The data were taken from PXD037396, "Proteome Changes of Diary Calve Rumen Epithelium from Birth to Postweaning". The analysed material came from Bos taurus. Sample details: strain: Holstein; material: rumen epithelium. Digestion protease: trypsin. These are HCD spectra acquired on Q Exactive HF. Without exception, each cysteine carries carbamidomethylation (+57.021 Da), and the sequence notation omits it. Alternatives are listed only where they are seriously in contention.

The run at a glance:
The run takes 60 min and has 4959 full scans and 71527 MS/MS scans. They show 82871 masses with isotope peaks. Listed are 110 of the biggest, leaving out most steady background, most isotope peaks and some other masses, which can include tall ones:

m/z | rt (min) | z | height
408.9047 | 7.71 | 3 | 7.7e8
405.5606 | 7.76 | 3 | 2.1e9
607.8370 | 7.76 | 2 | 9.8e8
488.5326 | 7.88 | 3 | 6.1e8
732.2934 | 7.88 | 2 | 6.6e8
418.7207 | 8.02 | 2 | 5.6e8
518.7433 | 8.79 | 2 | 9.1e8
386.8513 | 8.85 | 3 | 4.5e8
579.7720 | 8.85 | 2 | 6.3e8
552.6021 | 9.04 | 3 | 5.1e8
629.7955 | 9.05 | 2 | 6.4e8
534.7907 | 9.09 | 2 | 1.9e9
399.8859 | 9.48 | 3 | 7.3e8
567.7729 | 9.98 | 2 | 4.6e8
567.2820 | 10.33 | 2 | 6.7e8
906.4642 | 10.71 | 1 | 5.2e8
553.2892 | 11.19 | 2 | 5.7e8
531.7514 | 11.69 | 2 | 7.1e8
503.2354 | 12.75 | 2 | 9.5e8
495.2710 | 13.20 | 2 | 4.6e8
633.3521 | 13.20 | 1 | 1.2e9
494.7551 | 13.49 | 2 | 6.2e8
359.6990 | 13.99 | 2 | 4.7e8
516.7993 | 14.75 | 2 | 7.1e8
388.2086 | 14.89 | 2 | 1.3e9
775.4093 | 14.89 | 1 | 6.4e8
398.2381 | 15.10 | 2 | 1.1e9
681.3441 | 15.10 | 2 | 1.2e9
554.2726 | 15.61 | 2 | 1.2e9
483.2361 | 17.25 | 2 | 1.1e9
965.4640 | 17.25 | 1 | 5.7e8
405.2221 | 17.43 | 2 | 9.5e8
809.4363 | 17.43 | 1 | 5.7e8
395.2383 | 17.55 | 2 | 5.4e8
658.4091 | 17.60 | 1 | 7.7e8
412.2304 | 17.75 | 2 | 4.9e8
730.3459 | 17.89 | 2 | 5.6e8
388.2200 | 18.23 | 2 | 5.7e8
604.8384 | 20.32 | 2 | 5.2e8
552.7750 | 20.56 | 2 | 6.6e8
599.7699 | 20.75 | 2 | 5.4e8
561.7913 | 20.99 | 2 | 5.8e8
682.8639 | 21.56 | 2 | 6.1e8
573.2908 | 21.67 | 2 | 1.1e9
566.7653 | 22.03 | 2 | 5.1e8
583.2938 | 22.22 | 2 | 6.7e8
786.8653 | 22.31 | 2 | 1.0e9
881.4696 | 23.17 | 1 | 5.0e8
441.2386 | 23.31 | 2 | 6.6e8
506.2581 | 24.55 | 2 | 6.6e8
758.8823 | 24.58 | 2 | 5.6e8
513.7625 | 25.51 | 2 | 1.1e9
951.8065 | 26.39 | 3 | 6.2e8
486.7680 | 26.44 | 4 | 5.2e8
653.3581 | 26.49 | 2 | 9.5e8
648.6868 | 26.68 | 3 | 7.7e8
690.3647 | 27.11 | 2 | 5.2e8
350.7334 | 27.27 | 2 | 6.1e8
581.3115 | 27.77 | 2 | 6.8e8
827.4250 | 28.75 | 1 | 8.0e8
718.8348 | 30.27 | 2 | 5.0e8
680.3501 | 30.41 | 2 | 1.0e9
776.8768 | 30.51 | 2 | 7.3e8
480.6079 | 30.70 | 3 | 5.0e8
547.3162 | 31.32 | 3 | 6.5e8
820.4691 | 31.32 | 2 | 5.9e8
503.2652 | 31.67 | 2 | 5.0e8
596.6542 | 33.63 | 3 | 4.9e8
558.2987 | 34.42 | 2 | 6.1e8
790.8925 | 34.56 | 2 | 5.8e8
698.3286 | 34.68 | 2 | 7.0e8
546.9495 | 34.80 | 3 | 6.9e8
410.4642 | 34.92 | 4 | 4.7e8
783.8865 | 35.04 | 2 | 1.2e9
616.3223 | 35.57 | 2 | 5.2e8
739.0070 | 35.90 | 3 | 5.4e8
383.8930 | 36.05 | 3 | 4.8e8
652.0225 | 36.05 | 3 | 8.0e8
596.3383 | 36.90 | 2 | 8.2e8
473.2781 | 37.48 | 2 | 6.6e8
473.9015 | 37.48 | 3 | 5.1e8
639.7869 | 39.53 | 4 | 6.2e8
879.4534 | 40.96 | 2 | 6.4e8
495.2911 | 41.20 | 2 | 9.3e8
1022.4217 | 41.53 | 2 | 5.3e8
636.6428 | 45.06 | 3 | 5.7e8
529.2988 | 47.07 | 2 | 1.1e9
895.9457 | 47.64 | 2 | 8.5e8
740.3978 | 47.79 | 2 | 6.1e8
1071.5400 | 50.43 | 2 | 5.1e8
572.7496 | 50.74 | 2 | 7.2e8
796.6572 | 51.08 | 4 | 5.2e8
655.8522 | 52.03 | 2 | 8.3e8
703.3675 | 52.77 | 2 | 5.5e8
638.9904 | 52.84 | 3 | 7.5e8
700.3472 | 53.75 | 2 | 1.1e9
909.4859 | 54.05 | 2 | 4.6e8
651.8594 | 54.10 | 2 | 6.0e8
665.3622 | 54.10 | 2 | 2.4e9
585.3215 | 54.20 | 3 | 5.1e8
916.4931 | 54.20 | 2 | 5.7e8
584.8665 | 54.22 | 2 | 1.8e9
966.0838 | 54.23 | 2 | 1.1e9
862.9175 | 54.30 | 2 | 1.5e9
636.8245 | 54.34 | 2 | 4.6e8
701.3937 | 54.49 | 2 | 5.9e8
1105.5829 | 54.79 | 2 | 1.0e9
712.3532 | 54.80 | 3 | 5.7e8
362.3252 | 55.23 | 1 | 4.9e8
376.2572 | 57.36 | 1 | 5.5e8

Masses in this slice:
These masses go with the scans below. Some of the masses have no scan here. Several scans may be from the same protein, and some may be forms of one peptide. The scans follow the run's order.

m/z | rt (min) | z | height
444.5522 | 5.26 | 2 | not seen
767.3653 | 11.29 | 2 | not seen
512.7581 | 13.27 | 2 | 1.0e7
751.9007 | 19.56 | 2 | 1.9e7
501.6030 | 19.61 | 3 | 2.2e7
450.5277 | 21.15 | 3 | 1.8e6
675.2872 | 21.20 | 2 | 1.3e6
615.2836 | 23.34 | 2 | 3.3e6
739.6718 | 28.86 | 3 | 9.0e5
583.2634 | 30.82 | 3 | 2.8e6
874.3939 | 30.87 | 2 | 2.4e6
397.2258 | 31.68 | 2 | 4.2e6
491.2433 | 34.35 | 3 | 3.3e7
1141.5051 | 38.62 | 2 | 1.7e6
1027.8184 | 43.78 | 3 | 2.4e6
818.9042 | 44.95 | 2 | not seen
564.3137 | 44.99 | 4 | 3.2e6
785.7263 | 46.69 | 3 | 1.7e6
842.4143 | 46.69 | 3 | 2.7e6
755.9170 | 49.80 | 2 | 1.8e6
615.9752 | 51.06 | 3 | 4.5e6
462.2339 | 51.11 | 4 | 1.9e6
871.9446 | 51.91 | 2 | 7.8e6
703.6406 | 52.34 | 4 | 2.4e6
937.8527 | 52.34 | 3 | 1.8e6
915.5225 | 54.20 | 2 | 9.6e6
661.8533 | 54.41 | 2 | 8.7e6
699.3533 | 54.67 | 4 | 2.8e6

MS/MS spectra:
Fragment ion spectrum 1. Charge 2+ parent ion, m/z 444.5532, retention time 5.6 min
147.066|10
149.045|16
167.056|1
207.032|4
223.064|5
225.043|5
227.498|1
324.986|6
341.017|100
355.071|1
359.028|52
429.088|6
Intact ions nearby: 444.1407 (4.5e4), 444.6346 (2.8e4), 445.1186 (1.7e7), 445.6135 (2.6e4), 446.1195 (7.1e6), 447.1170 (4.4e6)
Proposed sequence: unassigned

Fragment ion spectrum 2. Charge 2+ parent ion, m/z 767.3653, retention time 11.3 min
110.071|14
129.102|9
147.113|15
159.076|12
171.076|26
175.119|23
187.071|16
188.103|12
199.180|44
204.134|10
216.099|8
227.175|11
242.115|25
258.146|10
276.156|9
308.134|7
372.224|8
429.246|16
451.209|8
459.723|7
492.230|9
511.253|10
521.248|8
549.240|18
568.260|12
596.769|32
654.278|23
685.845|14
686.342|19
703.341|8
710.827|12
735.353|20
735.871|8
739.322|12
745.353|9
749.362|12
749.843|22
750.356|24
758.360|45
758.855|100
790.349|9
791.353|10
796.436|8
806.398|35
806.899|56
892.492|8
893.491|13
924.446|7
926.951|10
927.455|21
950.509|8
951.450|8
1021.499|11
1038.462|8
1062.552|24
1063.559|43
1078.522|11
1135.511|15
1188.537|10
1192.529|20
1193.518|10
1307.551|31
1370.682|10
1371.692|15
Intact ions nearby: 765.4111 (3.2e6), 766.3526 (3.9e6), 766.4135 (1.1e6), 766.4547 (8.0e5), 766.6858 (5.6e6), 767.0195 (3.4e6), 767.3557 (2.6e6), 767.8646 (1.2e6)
Proposed sequence: LLDGPSTDKDSEEK
Match probability: 99%
Annotation:
y1-H2O 129.102
y1 147.113
a2 199.180
b2 227.175
internal GPS 242.115
y2-H2O 258.146
y2 276.156
y4 492.230
y10(2+) 568.260
y11(2+) 596.769
y12(2+) 654.278
y13(2+) 710.827
y6 735.353
prec-H2O(2+) 758.360
prec-NH3(2+) 758.855
y9 1038.462
y10 1135.511
y11 1192.529
y12 1307.551

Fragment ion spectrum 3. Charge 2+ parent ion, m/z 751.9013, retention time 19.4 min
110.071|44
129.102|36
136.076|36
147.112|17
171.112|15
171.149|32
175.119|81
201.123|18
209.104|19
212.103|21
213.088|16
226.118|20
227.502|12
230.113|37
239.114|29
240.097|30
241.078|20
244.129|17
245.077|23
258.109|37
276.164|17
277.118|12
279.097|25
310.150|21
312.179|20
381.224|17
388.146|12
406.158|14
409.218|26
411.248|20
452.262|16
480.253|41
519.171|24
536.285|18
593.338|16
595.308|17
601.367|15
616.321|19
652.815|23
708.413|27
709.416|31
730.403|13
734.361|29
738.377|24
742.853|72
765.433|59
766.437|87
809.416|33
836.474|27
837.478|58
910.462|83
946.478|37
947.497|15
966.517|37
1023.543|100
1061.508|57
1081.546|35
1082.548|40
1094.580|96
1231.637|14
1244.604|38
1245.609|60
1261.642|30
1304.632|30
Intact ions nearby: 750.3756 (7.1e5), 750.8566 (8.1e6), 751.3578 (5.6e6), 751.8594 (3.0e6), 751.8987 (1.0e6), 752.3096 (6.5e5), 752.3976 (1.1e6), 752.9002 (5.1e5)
Proposed sequence: AVTHALTATTPYTR
Match probability: 99%
Annotation:
Imm-H 110.071
Imm-Y 136.076
b2 171.112
y1 175.119
y2 276.164
internal THA 310.150
a4 381.224
b4 409.218
a5 452.262
b5 480.253
y4 536.285
b6 593.338
y11(2+) 616.321
y6 738.377
b8 765.433
y7 809.416
y8 910.462
y9 1023.543
y10 1094.580
y11 1231.637

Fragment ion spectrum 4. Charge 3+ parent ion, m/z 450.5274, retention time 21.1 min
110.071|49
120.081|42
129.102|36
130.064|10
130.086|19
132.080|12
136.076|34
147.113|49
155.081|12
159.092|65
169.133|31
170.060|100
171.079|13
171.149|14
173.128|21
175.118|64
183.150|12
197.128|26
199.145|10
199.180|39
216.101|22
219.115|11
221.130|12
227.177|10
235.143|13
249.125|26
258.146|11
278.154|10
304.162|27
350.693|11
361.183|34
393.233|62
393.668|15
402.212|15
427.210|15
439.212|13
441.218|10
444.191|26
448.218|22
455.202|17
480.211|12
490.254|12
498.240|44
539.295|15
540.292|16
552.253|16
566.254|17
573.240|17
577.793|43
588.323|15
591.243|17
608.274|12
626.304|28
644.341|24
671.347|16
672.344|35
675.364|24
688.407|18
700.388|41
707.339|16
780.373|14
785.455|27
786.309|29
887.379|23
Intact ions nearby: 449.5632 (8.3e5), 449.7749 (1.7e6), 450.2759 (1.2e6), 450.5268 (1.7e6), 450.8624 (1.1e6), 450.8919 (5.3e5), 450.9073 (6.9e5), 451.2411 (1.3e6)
Proposed sequence: WEFTCQHGER
Match probability: 99%
Annotation:
Imm-H 110.071
Imm-F 120.081
Imm-W 159.092
y1 175.118
y2 304.162
y3 361.183
y6(2+) 393.668
y7(2+) 444.191
y4 498.240
y9-H2O(2+) 573.240
y5 626.304
y7 887.379

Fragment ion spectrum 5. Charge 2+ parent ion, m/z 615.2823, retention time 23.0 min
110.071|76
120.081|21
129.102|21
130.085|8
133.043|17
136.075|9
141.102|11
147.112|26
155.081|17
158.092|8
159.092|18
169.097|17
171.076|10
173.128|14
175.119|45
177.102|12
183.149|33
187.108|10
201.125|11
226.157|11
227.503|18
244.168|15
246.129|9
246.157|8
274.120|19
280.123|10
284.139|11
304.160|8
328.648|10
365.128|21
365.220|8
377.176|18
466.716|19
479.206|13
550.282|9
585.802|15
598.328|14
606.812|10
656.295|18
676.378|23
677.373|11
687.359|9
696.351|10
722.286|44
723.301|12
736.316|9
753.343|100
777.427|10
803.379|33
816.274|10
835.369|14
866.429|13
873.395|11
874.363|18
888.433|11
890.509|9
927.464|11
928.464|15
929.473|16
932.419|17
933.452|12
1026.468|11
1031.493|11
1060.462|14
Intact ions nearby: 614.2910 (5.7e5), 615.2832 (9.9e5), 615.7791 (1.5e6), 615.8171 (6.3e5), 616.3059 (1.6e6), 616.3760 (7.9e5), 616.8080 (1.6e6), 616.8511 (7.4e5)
Proposed sequence: [-17.0265]-QSVPINESCGR
Match probability: 99%
Annotation:
Imm-C(cam) 133.043
y1-NH3 158.092
a2 171.076
y1 175.119
b4-H2O 377.176
y8(2+) 466.716
y4 479.206
y6 722.286
y7 835.369
y8 932.419
y9 1031.493
Apparently also in the isolation window: GFCLPPHCSR, charge 2, m/z 615.78; its peaks: b3 365.128, y5 656.295, y6 753.343, y7 866.429

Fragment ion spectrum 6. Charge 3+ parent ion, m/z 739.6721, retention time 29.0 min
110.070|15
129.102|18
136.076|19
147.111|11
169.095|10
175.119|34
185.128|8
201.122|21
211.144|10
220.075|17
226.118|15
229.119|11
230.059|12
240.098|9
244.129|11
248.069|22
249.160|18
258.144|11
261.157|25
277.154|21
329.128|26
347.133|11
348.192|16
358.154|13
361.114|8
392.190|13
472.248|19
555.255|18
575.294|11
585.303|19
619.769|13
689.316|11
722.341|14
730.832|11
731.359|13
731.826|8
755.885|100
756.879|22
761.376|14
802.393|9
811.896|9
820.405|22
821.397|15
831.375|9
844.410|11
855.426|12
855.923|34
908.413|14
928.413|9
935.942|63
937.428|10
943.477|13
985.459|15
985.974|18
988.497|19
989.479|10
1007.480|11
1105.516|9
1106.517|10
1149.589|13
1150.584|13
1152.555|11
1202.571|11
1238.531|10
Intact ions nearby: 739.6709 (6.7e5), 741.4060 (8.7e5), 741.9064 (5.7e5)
Proposed sequence: CSVCAEPIMPEPGREETVR
Match probability: 90%
Annotation:
y1 175.119
internal TV 201.122
internal PI 211.144
a2 220.075
b2-H2O 230.059
y4-NH3(2+) 244.129
b2 248.069
b3-H2O 329.128
b3 347.133
internal CAE 361.114
y8(2+) 472.248
y10(2+) 585.303
y13(2+) 755.885
y14-NH3(2+) 811.896
y14(2+) 820.405
y15(2+) 855.923
y16(2+) 935.942
y8 943.477
y17(2+) 985.459
y10-NH3 1152.555

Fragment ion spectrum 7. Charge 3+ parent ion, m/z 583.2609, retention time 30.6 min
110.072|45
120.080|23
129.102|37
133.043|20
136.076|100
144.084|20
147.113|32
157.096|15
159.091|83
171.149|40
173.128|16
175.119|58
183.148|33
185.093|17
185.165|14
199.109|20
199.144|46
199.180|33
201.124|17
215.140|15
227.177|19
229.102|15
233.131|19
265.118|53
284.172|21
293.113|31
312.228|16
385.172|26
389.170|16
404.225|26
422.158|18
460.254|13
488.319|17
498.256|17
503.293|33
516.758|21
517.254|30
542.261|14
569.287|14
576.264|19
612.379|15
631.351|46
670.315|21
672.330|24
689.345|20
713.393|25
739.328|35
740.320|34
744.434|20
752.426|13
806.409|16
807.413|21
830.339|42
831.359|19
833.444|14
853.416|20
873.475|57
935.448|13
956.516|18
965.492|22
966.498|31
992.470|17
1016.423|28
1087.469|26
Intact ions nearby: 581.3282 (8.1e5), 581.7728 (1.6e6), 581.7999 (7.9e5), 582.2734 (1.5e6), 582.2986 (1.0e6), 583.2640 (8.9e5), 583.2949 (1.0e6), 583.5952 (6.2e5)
Proposed sequence: YPSAELAWCQEEHK
Match probability: 99%
Annotation:
Imm-H 110.072
y1-H2O 129.102
Imm-C(cam) 133.043
Imm-Y 136.076
y1 147.113
Imm-W 159.091
a2 233.131
y2 284.172
internal PSAE 385.172
internal PSAEL 498.256
y4 542.261
y5 670.315
y6 830.339
y7 1016.423
y8 1087.469
Apparently also in the isolation window: YEELQVTAGR, charge 2, m/z 583.30; its peaks: y1 175.119, b2 293.113, y4 404.225, b3 422.158, y5 503.293, y6 631.351, y7 744.434, y8 873.475

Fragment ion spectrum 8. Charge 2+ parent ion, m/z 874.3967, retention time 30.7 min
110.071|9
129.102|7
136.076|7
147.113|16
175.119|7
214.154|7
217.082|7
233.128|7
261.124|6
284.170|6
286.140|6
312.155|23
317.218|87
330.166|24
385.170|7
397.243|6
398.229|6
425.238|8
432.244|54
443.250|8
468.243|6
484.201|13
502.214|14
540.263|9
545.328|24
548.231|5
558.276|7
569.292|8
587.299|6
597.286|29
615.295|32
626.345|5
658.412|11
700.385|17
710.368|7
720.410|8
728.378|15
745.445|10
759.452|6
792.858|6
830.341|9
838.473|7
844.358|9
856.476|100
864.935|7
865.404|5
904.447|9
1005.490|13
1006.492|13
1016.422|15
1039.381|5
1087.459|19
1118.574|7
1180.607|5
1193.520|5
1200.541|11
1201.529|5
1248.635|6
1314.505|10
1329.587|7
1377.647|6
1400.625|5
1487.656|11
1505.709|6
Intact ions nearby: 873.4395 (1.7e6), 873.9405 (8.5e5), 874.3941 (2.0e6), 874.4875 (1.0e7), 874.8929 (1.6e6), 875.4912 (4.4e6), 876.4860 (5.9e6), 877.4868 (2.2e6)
The same neutral mass as scan 7, at another charge and at about the same time. The peaks in common include that scan's y1, y2, y6, y7 and y8.
Proposed sequence: YPSAELAWCQEEHK
Match probability: 90%
Annotation:
Imm-H 110.071
y1-H2O 129.102
Imm-Y 136.076
y1 147.113
a2 233.128
b2 261.124
y2 284.170
b5 548.231
y13(2+) 792.858
y6 830.341
y7 1016.422
y8 1087.459
y9 1200.541
y10 1329.587
y11 1400.625
y12 1487.656

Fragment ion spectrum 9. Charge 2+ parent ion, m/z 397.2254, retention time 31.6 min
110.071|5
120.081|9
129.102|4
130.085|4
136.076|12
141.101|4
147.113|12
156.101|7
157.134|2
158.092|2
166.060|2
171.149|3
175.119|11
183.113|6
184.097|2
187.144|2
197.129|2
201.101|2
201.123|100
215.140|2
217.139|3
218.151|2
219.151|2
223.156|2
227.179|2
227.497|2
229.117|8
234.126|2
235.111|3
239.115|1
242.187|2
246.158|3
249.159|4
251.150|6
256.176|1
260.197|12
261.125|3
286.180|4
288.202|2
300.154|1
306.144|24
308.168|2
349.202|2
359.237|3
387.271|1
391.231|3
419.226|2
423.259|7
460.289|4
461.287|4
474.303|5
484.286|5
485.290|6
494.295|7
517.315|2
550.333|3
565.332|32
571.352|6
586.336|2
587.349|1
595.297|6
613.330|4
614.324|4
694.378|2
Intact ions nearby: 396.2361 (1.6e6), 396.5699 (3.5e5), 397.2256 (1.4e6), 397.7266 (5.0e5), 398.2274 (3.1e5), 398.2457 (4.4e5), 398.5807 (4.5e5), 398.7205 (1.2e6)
Proposed sequence: DIAAYIK
Match probability: 75%
Annotation:
y1-H2O 129.102
y1-NH3 130.085
Imm-Y 136.076
y1 147.113
a2 201.123
b2 229.117
y2-H2O 242.187
y2 260.197
b3 300.154
internal AAY 306.144
internal IAAY 419.226
y3 423.259
y4 494.295
y5 565.332

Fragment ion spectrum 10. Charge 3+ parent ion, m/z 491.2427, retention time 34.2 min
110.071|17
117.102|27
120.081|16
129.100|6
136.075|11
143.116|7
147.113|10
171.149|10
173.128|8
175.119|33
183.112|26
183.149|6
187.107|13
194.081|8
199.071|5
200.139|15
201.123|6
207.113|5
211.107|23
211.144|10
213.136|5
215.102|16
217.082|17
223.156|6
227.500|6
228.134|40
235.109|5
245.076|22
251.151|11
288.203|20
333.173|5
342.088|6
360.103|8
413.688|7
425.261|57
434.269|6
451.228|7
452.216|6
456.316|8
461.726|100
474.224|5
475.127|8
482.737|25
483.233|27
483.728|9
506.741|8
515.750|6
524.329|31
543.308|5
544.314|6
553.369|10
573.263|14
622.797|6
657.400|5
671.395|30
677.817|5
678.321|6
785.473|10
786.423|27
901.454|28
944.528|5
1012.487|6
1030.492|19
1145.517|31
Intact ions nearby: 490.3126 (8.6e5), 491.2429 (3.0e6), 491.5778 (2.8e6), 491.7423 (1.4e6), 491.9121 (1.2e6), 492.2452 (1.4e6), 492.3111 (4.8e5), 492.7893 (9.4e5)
Proposed sequence: VQVDEDDFVHIR
Match probability: 99%
Annotation:
Imm-H 110.071
Imm-F 120.081
y1 175.119
internal VD-CO 187.107
a2 200.139
b2-NH3 211.107
y3(2+) 213.136
internal VD 215.102
internal DE-CO 217.082
internal HI-CO 223.156
b2 228.134
internal DE 245.076
internal HI 251.151
y2 288.203
internal DED 360.103
y3 425.261
y7(2+) 451.228
internal DEDD 475.127
y8-H2O(2+) 506.741
y8(2+) 515.750
y4 524.329
y9(2+) 573.263
y10(2+) 622.797
y5 671.395
y11-H2O(2+) 677.817
y11-H2O(2+) 13C 678.321
y6 786.423
y7 901.454
y8-H2O 1012.487
y8 1030.492
y9 1145.517

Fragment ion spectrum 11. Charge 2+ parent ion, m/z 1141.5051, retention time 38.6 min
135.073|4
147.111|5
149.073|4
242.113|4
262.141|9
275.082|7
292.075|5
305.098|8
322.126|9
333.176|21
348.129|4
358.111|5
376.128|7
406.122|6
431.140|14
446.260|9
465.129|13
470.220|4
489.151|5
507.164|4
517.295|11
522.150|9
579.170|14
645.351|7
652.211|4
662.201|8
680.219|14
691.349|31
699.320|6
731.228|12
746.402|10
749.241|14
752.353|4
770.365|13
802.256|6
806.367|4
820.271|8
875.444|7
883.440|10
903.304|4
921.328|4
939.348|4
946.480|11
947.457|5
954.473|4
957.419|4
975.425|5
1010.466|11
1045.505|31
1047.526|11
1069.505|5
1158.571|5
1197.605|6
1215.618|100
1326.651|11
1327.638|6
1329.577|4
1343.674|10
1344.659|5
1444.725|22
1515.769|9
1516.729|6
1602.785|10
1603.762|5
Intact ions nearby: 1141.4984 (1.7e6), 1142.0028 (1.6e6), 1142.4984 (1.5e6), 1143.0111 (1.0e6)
Proposed sequence: [+42.0106]-MMCGGTSATQPATAETQAIADK
Match probability: 99%
Annotation:
y1 147.111
y2 262.141
internal CGG 275.082
internal MC 292.075
b2 305.098
y3 333.176
internal CGGT 376.128
internal MCGG 406.122
y4 446.260
b3 465.129
internal PATAE 470.220
y5 517.295
b4 522.150
b5 579.170
y6 645.351
b6-H2O 662.201
b6 680.219
y7 746.402
b7-H2O 749.241
b8-H2O 820.271
y8 875.444
b9-H2O 921.328
y9 946.480
y10 1047.526
y12-H2O 1197.605
y12 1215.618
y13-NH3 1326.651
y13 1343.674
y14 1444.725
y15 1515.769
y16 1602.785

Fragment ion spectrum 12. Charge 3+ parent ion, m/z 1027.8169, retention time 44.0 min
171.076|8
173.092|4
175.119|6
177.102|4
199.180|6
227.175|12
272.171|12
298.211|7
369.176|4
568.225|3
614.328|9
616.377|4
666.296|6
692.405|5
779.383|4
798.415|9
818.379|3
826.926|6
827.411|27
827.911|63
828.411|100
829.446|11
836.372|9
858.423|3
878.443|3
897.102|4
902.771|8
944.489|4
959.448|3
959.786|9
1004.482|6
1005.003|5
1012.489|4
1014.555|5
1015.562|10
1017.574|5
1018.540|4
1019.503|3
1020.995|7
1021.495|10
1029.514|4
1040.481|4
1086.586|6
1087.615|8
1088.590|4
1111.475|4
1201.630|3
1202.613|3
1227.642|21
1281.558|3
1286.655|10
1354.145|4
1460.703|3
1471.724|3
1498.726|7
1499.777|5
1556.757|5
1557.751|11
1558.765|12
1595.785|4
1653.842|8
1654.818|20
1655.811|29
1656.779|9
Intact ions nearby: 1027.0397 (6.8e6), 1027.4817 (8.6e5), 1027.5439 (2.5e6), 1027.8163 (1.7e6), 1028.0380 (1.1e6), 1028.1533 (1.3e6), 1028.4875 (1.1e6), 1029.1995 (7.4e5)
Proposed sequence: not identified

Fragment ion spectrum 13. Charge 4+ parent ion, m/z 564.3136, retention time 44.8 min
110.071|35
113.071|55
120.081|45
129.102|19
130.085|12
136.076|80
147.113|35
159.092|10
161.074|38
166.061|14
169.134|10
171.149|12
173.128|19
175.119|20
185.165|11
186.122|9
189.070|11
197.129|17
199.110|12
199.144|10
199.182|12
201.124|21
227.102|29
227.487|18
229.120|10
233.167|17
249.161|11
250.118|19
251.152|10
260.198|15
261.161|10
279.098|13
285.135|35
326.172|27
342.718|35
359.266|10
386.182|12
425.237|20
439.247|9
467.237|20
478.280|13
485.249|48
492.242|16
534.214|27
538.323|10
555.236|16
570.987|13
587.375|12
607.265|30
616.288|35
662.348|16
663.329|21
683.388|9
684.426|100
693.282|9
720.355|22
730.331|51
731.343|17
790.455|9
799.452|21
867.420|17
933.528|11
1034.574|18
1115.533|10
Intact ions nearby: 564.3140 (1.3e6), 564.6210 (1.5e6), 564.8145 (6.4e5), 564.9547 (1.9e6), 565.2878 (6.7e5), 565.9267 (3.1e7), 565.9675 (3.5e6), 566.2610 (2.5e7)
Proposed sequence: GMQLLHIDAQLTDALRPPHK
Match probability: 90%
Annotation:
Imm-H 110.071
y1-H2O 129.102
y1-NH3 130.085
y1 147.113
a2 161.074
b2 189.070
y4 478.280
b6-H2O 662.348
b6-NH3 663.329
y8 933.528
y9 1034.574

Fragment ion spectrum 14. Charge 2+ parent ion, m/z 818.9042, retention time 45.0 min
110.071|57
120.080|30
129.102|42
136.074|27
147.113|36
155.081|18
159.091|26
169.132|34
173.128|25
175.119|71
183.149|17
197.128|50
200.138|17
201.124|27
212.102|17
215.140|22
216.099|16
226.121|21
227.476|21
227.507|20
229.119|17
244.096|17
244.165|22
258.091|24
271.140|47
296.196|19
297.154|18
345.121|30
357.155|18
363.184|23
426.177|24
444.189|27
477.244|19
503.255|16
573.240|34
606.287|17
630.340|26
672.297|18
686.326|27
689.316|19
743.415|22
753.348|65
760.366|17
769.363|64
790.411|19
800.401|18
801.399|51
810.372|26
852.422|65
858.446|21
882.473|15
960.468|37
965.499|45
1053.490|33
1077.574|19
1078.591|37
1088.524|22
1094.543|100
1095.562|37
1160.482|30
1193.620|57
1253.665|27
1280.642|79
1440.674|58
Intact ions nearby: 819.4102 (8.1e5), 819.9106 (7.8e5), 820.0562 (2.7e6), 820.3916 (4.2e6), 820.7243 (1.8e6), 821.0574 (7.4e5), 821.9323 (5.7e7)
Proposed sequence: VPCSVELVFESGSAR
Match probability: 99%
Annotation:
Imm-F 120.080
a2 169.132
y1 175.119
b2 197.128
internal VE-CO 201.124
internal GSA 216.099
internal VE 229.119
internal PC 258.091
internal PCS 345.121
b3 357.155
b4-H2O 426.177
b4 444.189
y5 477.244
y6 606.287
b6 672.297
y7 753.348
y14-H2O(2+) 760.366
y14(2+) 769.363
y8 852.422
y9 965.499
y10 1094.543
y11 1193.620
y12 1280.642
y13 1440.674

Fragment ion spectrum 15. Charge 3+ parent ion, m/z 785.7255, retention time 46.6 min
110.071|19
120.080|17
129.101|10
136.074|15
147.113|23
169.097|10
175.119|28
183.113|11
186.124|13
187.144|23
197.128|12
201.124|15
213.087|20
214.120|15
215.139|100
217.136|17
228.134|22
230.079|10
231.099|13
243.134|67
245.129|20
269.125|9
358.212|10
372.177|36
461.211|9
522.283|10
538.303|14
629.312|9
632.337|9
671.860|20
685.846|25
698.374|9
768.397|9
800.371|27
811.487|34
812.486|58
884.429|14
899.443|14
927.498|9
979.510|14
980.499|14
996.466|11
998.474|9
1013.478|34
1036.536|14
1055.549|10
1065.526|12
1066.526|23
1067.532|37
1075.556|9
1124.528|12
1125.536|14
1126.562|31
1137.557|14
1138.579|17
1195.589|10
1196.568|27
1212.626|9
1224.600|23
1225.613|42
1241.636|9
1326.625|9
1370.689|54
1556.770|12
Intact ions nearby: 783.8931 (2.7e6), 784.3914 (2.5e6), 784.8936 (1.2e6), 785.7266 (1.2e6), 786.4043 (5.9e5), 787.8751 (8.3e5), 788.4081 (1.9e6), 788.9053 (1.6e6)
Proposed sequence: LEEINVTGEPFLNVNCEHIK
Match probability: 99%
Annotation:
Imm-H 110.071
Imm-F 120.080
y1-H2O 129.101
y1 147.113
a2 215.139
b2 243.134
internal PFL 358.212
b3 372.177
y11(2+) 685.846
b6 698.374
y6 800.371
y7 899.443
y8-NH3 996.466
y8 1013.478
b10-NH3 1065.526
y9 1126.562
y11 1370.689
y13 1556.770

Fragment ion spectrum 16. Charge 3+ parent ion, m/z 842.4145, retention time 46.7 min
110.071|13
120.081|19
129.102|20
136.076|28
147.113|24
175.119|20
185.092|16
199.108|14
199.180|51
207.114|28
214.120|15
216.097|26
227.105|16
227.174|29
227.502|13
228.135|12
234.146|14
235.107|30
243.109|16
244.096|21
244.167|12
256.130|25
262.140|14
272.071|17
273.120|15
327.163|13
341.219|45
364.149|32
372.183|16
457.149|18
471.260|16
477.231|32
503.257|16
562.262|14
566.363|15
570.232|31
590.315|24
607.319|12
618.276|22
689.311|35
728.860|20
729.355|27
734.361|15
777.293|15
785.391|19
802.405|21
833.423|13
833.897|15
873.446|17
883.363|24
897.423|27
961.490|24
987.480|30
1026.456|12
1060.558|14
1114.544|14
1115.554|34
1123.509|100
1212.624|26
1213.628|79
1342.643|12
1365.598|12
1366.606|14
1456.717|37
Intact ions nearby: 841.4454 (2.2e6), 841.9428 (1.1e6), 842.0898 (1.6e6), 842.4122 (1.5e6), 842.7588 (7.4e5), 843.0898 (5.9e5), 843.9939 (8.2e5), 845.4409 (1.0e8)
Proposed sequence: YAELLVSQGVVN[+0.9840]QPEYEEEISK
Match probability: 55%
Competing matches: YAELLVSQGVVNQPEYEEEISK isolated at M+1 (prob. 30%); YAELLVSQGVVNQ[+0.9840]PEYEEEISK (prob. 10%)
Annotation, taking the likeliest candidate:
y1-H2O 129.102
Imm-Y 136.076
y1 147.113
a2 207.114
y2 234.146
b2 235.107
internal SQG 273.120
b3 364.149
internal VSQG 372.183
b4 477.231
y9(2+) 562.262
b5 590.315
y6 734.361
internal PEYEEE 777.293
y7 897.423
b9 961.490
y8 1026.456
b10 1060.558
y9 1123.509
y11 1366.606

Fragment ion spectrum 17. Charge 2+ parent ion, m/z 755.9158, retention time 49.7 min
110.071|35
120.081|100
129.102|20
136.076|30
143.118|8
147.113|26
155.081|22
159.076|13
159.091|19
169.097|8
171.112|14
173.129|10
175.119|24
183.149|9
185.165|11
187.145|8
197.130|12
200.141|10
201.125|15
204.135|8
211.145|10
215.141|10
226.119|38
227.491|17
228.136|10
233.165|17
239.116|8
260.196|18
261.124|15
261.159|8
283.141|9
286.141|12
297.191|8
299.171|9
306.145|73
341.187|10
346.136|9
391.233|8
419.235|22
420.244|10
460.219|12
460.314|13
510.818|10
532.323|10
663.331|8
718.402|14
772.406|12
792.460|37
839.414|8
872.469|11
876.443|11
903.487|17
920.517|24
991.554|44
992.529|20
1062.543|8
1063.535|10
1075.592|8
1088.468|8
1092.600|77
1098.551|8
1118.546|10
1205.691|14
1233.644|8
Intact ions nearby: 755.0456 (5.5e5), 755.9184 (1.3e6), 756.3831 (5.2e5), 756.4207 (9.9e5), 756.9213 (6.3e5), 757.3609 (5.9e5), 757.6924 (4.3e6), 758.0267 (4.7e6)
Proposed sequence: TGFITAQGFQTVLK
Match probability: 99%
Annotation:
Imm-F 120.081
y1-H2O 129.102
y1 147.113
b2 159.076
internal TV-CO 173.129
internal TV 201.125
internal FI-CO 233.165
y2 260.196
internal FI 261.159
b3 306.145
y4 460.314
y7 792.460
y8-NH3 903.487
y8 920.517
y9 991.554
y10 1092.600
y11 1205.691

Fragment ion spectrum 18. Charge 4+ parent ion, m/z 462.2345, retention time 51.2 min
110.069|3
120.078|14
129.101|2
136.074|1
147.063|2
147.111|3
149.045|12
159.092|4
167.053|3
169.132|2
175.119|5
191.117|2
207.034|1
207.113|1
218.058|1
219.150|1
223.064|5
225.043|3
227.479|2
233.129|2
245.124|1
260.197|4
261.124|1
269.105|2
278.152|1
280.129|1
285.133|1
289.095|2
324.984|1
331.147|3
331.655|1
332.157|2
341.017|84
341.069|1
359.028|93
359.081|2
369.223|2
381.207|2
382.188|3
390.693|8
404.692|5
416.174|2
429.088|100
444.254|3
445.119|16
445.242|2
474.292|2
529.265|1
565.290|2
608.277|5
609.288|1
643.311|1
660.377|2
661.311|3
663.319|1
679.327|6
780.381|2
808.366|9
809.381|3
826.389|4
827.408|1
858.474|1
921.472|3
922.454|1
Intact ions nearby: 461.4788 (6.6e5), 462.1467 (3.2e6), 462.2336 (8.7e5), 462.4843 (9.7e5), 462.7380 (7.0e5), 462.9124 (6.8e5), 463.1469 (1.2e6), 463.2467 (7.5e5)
Proposed sequence: HLHSEGFLVFAGCLMK
Match probability: 90%
Annotation:
Imm-H 110.069
Imm-F 120.078
y1-H2O 129.101
y1 147.111
y2-NH3 261.124
y2 278.152
y6-NH3(2+) 331.655
b7(2+) 404.692
b6 661.311
y6 679.327
a7 780.381
b7 808.366
y7-NH3 809.381
y7 826.389
b8 921.472

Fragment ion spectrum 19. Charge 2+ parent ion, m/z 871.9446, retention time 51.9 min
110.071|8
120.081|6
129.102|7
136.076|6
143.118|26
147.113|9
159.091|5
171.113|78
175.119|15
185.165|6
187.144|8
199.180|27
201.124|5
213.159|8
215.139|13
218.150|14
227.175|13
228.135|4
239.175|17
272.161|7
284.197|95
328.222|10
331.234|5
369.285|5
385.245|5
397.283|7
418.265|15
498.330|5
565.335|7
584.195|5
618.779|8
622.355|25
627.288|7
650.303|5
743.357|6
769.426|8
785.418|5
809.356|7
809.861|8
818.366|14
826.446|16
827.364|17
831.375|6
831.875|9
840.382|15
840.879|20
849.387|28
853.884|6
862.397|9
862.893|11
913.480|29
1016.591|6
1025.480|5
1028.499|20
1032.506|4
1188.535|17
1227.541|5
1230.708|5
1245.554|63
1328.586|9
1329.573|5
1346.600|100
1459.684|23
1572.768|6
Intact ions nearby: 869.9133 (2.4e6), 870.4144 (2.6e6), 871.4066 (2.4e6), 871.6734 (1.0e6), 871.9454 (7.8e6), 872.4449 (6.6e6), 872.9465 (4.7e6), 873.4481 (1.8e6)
Proposed sequence: AVLITGCDSGFGFSLAK
Match probability: 99%
Annotation:
Imm-F 120.081
y1-H2O 129.102
a2 143.118
y1 147.113
b2 171.113
internal VL-CO 185.165
internal IT-CO 187.144
internal LI-CO 199.180
y2-NH3 201.124
internal VL 213.159
internal IT 215.139
y2 218.150
internal LI 227.175
internal ITG 272.161
b3 284.197
internal LIT 328.222
y3 331.234
a4 369.285
internal LITG 385.245
b4 397.283
y4 418.265
b5 498.330
y5 565.335
y6 622.355
y7 769.426
y8 826.446
y9 913.480
y10 1028.499
y11 1188.535
y12-H2O 1227.541
y12 1245.554
y13-H2O 1328.586
y13-NH3 1329.573
y13 1346.600
y14 1459.684
y15 1572.768

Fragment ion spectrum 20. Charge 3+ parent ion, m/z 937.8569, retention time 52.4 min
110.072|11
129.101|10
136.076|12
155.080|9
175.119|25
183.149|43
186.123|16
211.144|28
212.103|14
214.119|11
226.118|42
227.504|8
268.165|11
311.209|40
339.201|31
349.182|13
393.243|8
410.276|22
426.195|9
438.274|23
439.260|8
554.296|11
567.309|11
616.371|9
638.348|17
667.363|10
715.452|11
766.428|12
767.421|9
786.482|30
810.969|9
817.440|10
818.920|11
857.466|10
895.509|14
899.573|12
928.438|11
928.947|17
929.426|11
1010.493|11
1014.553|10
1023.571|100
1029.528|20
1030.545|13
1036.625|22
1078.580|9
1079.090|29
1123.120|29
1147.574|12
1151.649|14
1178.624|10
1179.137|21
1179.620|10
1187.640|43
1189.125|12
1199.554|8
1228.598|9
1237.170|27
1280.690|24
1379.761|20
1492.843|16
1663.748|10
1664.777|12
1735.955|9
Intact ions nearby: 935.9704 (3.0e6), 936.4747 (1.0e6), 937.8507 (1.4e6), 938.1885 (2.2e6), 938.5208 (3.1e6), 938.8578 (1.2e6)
Proposed sequence: AGPLVEAQPNVDKLVEDHLAVQSLIR
Match probability: 90%
Annotation:
Imm-H 110.072
internal GP 155.080
y1 175.119
internal PL-CO 183.149
internal NV-CO 186.123
internal PL 211.144
internal PN 212.103
internal NV 214.119
b3 226.118
internal GPL 268.165
a4 311.209
b4 339.201
a5 410.276
internal EAQP 426.195
b5 438.274
internal PNVDK 554.296
b6 567.309
y5 616.371
b7 638.348
y6 715.452
b15(2+) 766.428
y7 786.482
y14(2+) 810.969
y8 899.573
y18-H2O(2+) 1014.553
y18(2+) 1023.571
y9 1036.625
y19-H2O(2+) 1078.580
y19-NH3(2+) 1079.090
y20(2+) 1123.120
y10 1151.649
y21-H2O(2+) 1178.624
y21-NH3(2+) 1179.137
y21(2+) 1187.640
y22(2+) 1237.170
y11 1280.690
y12 1379.761
y13 1492.843
y15 1735.955

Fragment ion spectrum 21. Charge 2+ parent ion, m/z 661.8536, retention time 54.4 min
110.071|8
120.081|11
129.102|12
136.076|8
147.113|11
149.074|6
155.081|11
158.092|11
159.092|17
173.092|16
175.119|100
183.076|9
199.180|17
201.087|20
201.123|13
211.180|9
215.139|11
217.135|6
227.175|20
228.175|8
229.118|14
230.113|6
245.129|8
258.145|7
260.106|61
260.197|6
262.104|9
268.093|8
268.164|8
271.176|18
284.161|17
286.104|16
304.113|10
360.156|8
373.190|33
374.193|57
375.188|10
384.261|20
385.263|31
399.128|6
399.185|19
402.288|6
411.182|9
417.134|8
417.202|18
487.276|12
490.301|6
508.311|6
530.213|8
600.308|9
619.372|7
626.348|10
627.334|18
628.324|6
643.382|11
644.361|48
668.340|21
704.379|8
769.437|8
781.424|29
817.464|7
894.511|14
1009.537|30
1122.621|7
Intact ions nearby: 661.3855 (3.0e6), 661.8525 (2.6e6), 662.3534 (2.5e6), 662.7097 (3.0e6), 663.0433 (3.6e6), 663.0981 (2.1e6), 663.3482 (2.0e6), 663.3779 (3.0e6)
Proposed sequence: EAIDIICTFLK
Match probability: 99%
Annotation:
Imm-F 120.081
y1-H2O 129.102
y1 147.113
a2 173.092
b2-H2O 183.076
b2 201.087
y2 260.197
b4-H2O 411.182
y4-H2O 490.301
y4 508.311
y5 668.340
y6 781.424
y7 894.511
y8 1009.537
y9 1122.621

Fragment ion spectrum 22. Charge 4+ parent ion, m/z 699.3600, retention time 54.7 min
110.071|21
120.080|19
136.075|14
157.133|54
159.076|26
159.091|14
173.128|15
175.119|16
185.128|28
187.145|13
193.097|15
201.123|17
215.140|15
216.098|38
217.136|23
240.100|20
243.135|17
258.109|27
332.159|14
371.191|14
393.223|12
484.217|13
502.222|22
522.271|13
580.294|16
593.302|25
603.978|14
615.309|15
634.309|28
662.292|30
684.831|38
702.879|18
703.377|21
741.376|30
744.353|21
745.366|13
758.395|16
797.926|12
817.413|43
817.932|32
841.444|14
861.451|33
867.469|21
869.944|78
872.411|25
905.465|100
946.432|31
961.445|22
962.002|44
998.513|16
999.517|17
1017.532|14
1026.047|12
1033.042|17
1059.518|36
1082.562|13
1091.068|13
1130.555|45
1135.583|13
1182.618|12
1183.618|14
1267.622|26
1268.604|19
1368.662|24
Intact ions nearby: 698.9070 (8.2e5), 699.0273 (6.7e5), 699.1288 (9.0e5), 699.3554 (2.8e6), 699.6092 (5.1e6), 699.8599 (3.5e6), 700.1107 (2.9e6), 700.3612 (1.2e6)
Proposed sequence: TGGSQALEQLAGSLLTHALESHAEAFR
Match probability: 99%
Annotation:
Imm-H 110.071
Imm-F 120.080
internal AL-CO 157.133
b2 159.076
internal SL-CO 173.128
y1 175.119
internal AL 185.128
internal LT-CO 187.145
internal SL 201.123
internal LT 215.140
b3 216.098
internal LE 243.135
internal EQ 258.109
internal LEQ 371.191
y3 393.223
b6-H2O 484.217
b6 502.222
y4 522.271
y16(3+) 580.294
y5 593.302
y17(3+) 603.978
b7 615.309
y11(2+) 634.309
y12(2+) 684.831
y13(2+) 741.376
b8 744.353
b23(3+) 758.395
y14(2+) 797.926
y15(2+) 841.444
y16(2+) 869.944
b9 872.411
y17(2+) 905.465
y8 946.432
y18(2+) 962.002
y19-NH3(2+) 1017.532
y19(2+) 1026.047
b21(2+) 1033.042
y9 1059.518
y10 1130.555
y22(2+) 1182.618
y11 1267.622
y12 1368.662

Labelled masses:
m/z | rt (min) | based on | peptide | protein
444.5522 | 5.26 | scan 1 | unknown | -
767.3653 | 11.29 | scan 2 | LLDGPSTDKDSEEK | TCEA1
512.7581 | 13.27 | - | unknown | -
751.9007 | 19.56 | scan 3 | AVTHALTATTPYTR | BDH1
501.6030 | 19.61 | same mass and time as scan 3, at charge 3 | AVTHALTATTPYTR | BDH1
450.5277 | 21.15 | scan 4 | WEFTCQHGER | IFI30
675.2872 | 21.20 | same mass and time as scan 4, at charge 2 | WEFTCQHGER | IFI30
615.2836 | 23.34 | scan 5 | [-17.0265]-QSVPINESCGR | ZYX
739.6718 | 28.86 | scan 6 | CSVCAEPIMPEPGREETVR | ZYX
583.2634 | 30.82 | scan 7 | YPSAELAWCQEEHK | OGDH
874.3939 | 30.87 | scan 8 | YPSAELAWCQEEHK | OGDH
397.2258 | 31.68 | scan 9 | DIAAYIK (uncertain) | DYNLL2, if the peptide is right
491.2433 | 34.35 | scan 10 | VQVDEDDFVHIR | Cystatin domain-containing protein (A0AAA9SFS1) (or a close relative)
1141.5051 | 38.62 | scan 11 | [+42.0106]-MMCGGTSATQPATAETQAIADK | a variant or close relative of Cystatin domain-containing protein (A0AAA9SFS1)
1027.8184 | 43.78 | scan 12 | unknown | -
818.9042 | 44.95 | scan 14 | VPCSVELVFESGSAR | MOGS
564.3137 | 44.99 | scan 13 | GMQLLHIDAQLTDALRPPHK | IFI30 (or a close relative)
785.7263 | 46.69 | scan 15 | LEEINVTGEPFLNVNCEHIK | MCM4
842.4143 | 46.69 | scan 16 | YAELLVSQGVVN[+0.9840]QPEYEEEISK (modification uncertain) | OGDH
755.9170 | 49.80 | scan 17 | TGFITAQGFQTVLK | OAS1Y
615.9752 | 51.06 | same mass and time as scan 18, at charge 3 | HLHSEGFLVFAGCLMK | BDH1
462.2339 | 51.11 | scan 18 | HLHSEGFLVFAGCLMK | BDH1
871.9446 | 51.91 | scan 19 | AVLITGCDSGFGFSLAK | BDH1
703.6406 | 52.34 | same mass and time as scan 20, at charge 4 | AGPLVEAQPNVDKLVEDHLAVQSLIR | OGDH
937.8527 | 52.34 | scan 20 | AGPLVEAQPNVDKLVEDHLAVQSLIR | OGDH
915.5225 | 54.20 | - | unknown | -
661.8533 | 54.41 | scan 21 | EAIDIICTFLK | OAS1Y
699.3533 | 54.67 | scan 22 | TGGSQALEQLAGSLLTHALESHAEAFR | MOGS

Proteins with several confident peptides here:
- Scans 3, 18 and 19: 3 peptides of D-beta-hydroxybutyrate dehydrogenase, mitochondrial (BDH1, Q02337). These scans cover residues 57-89 and 302-315 of its 344 residues.
- Scans 4 and 13: 2 peptides of Gamma-interferon-inducible lysosomal thiol reductase (IFI30, A6QPN6). These scans cover residues 107-116 and 178-197 of its 244 residues. 1 of the peptides could also come from a close relative.
- Scans 5 and 6: 2 peptides of Zyxin (ZYX, F6PUM3). These scans cover residues 418-428 and 546-564 of its 612 residues.
- Scans 7, 8, 16 and 20: 3 peptides of 2-oxoglutarate dehydrogenase complex component E1 (OGDH, Q148N0). These scans cover residues 110-135, 540-561 and 948-961 of its 1023 residues.
- Scans 10 and 11: 2 peptides of Cystatin domain-containing protein (LOC514170, A0AAA9SFS1) or of its close relatives.
- Scans 14 and 22: 2 peptides of Mannosyl-oligosaccharide glucosidase (MOGS, A0A3Q1M9D9). These scans cover residues 330-371 of its 839 residues.
- Scans 17 and 21: 2 peptides of 2'-5' oligoadenylate synthase (OAS1Y, F1MV66). These scans cover residues 31-41 and 247-260 of its 389 residues.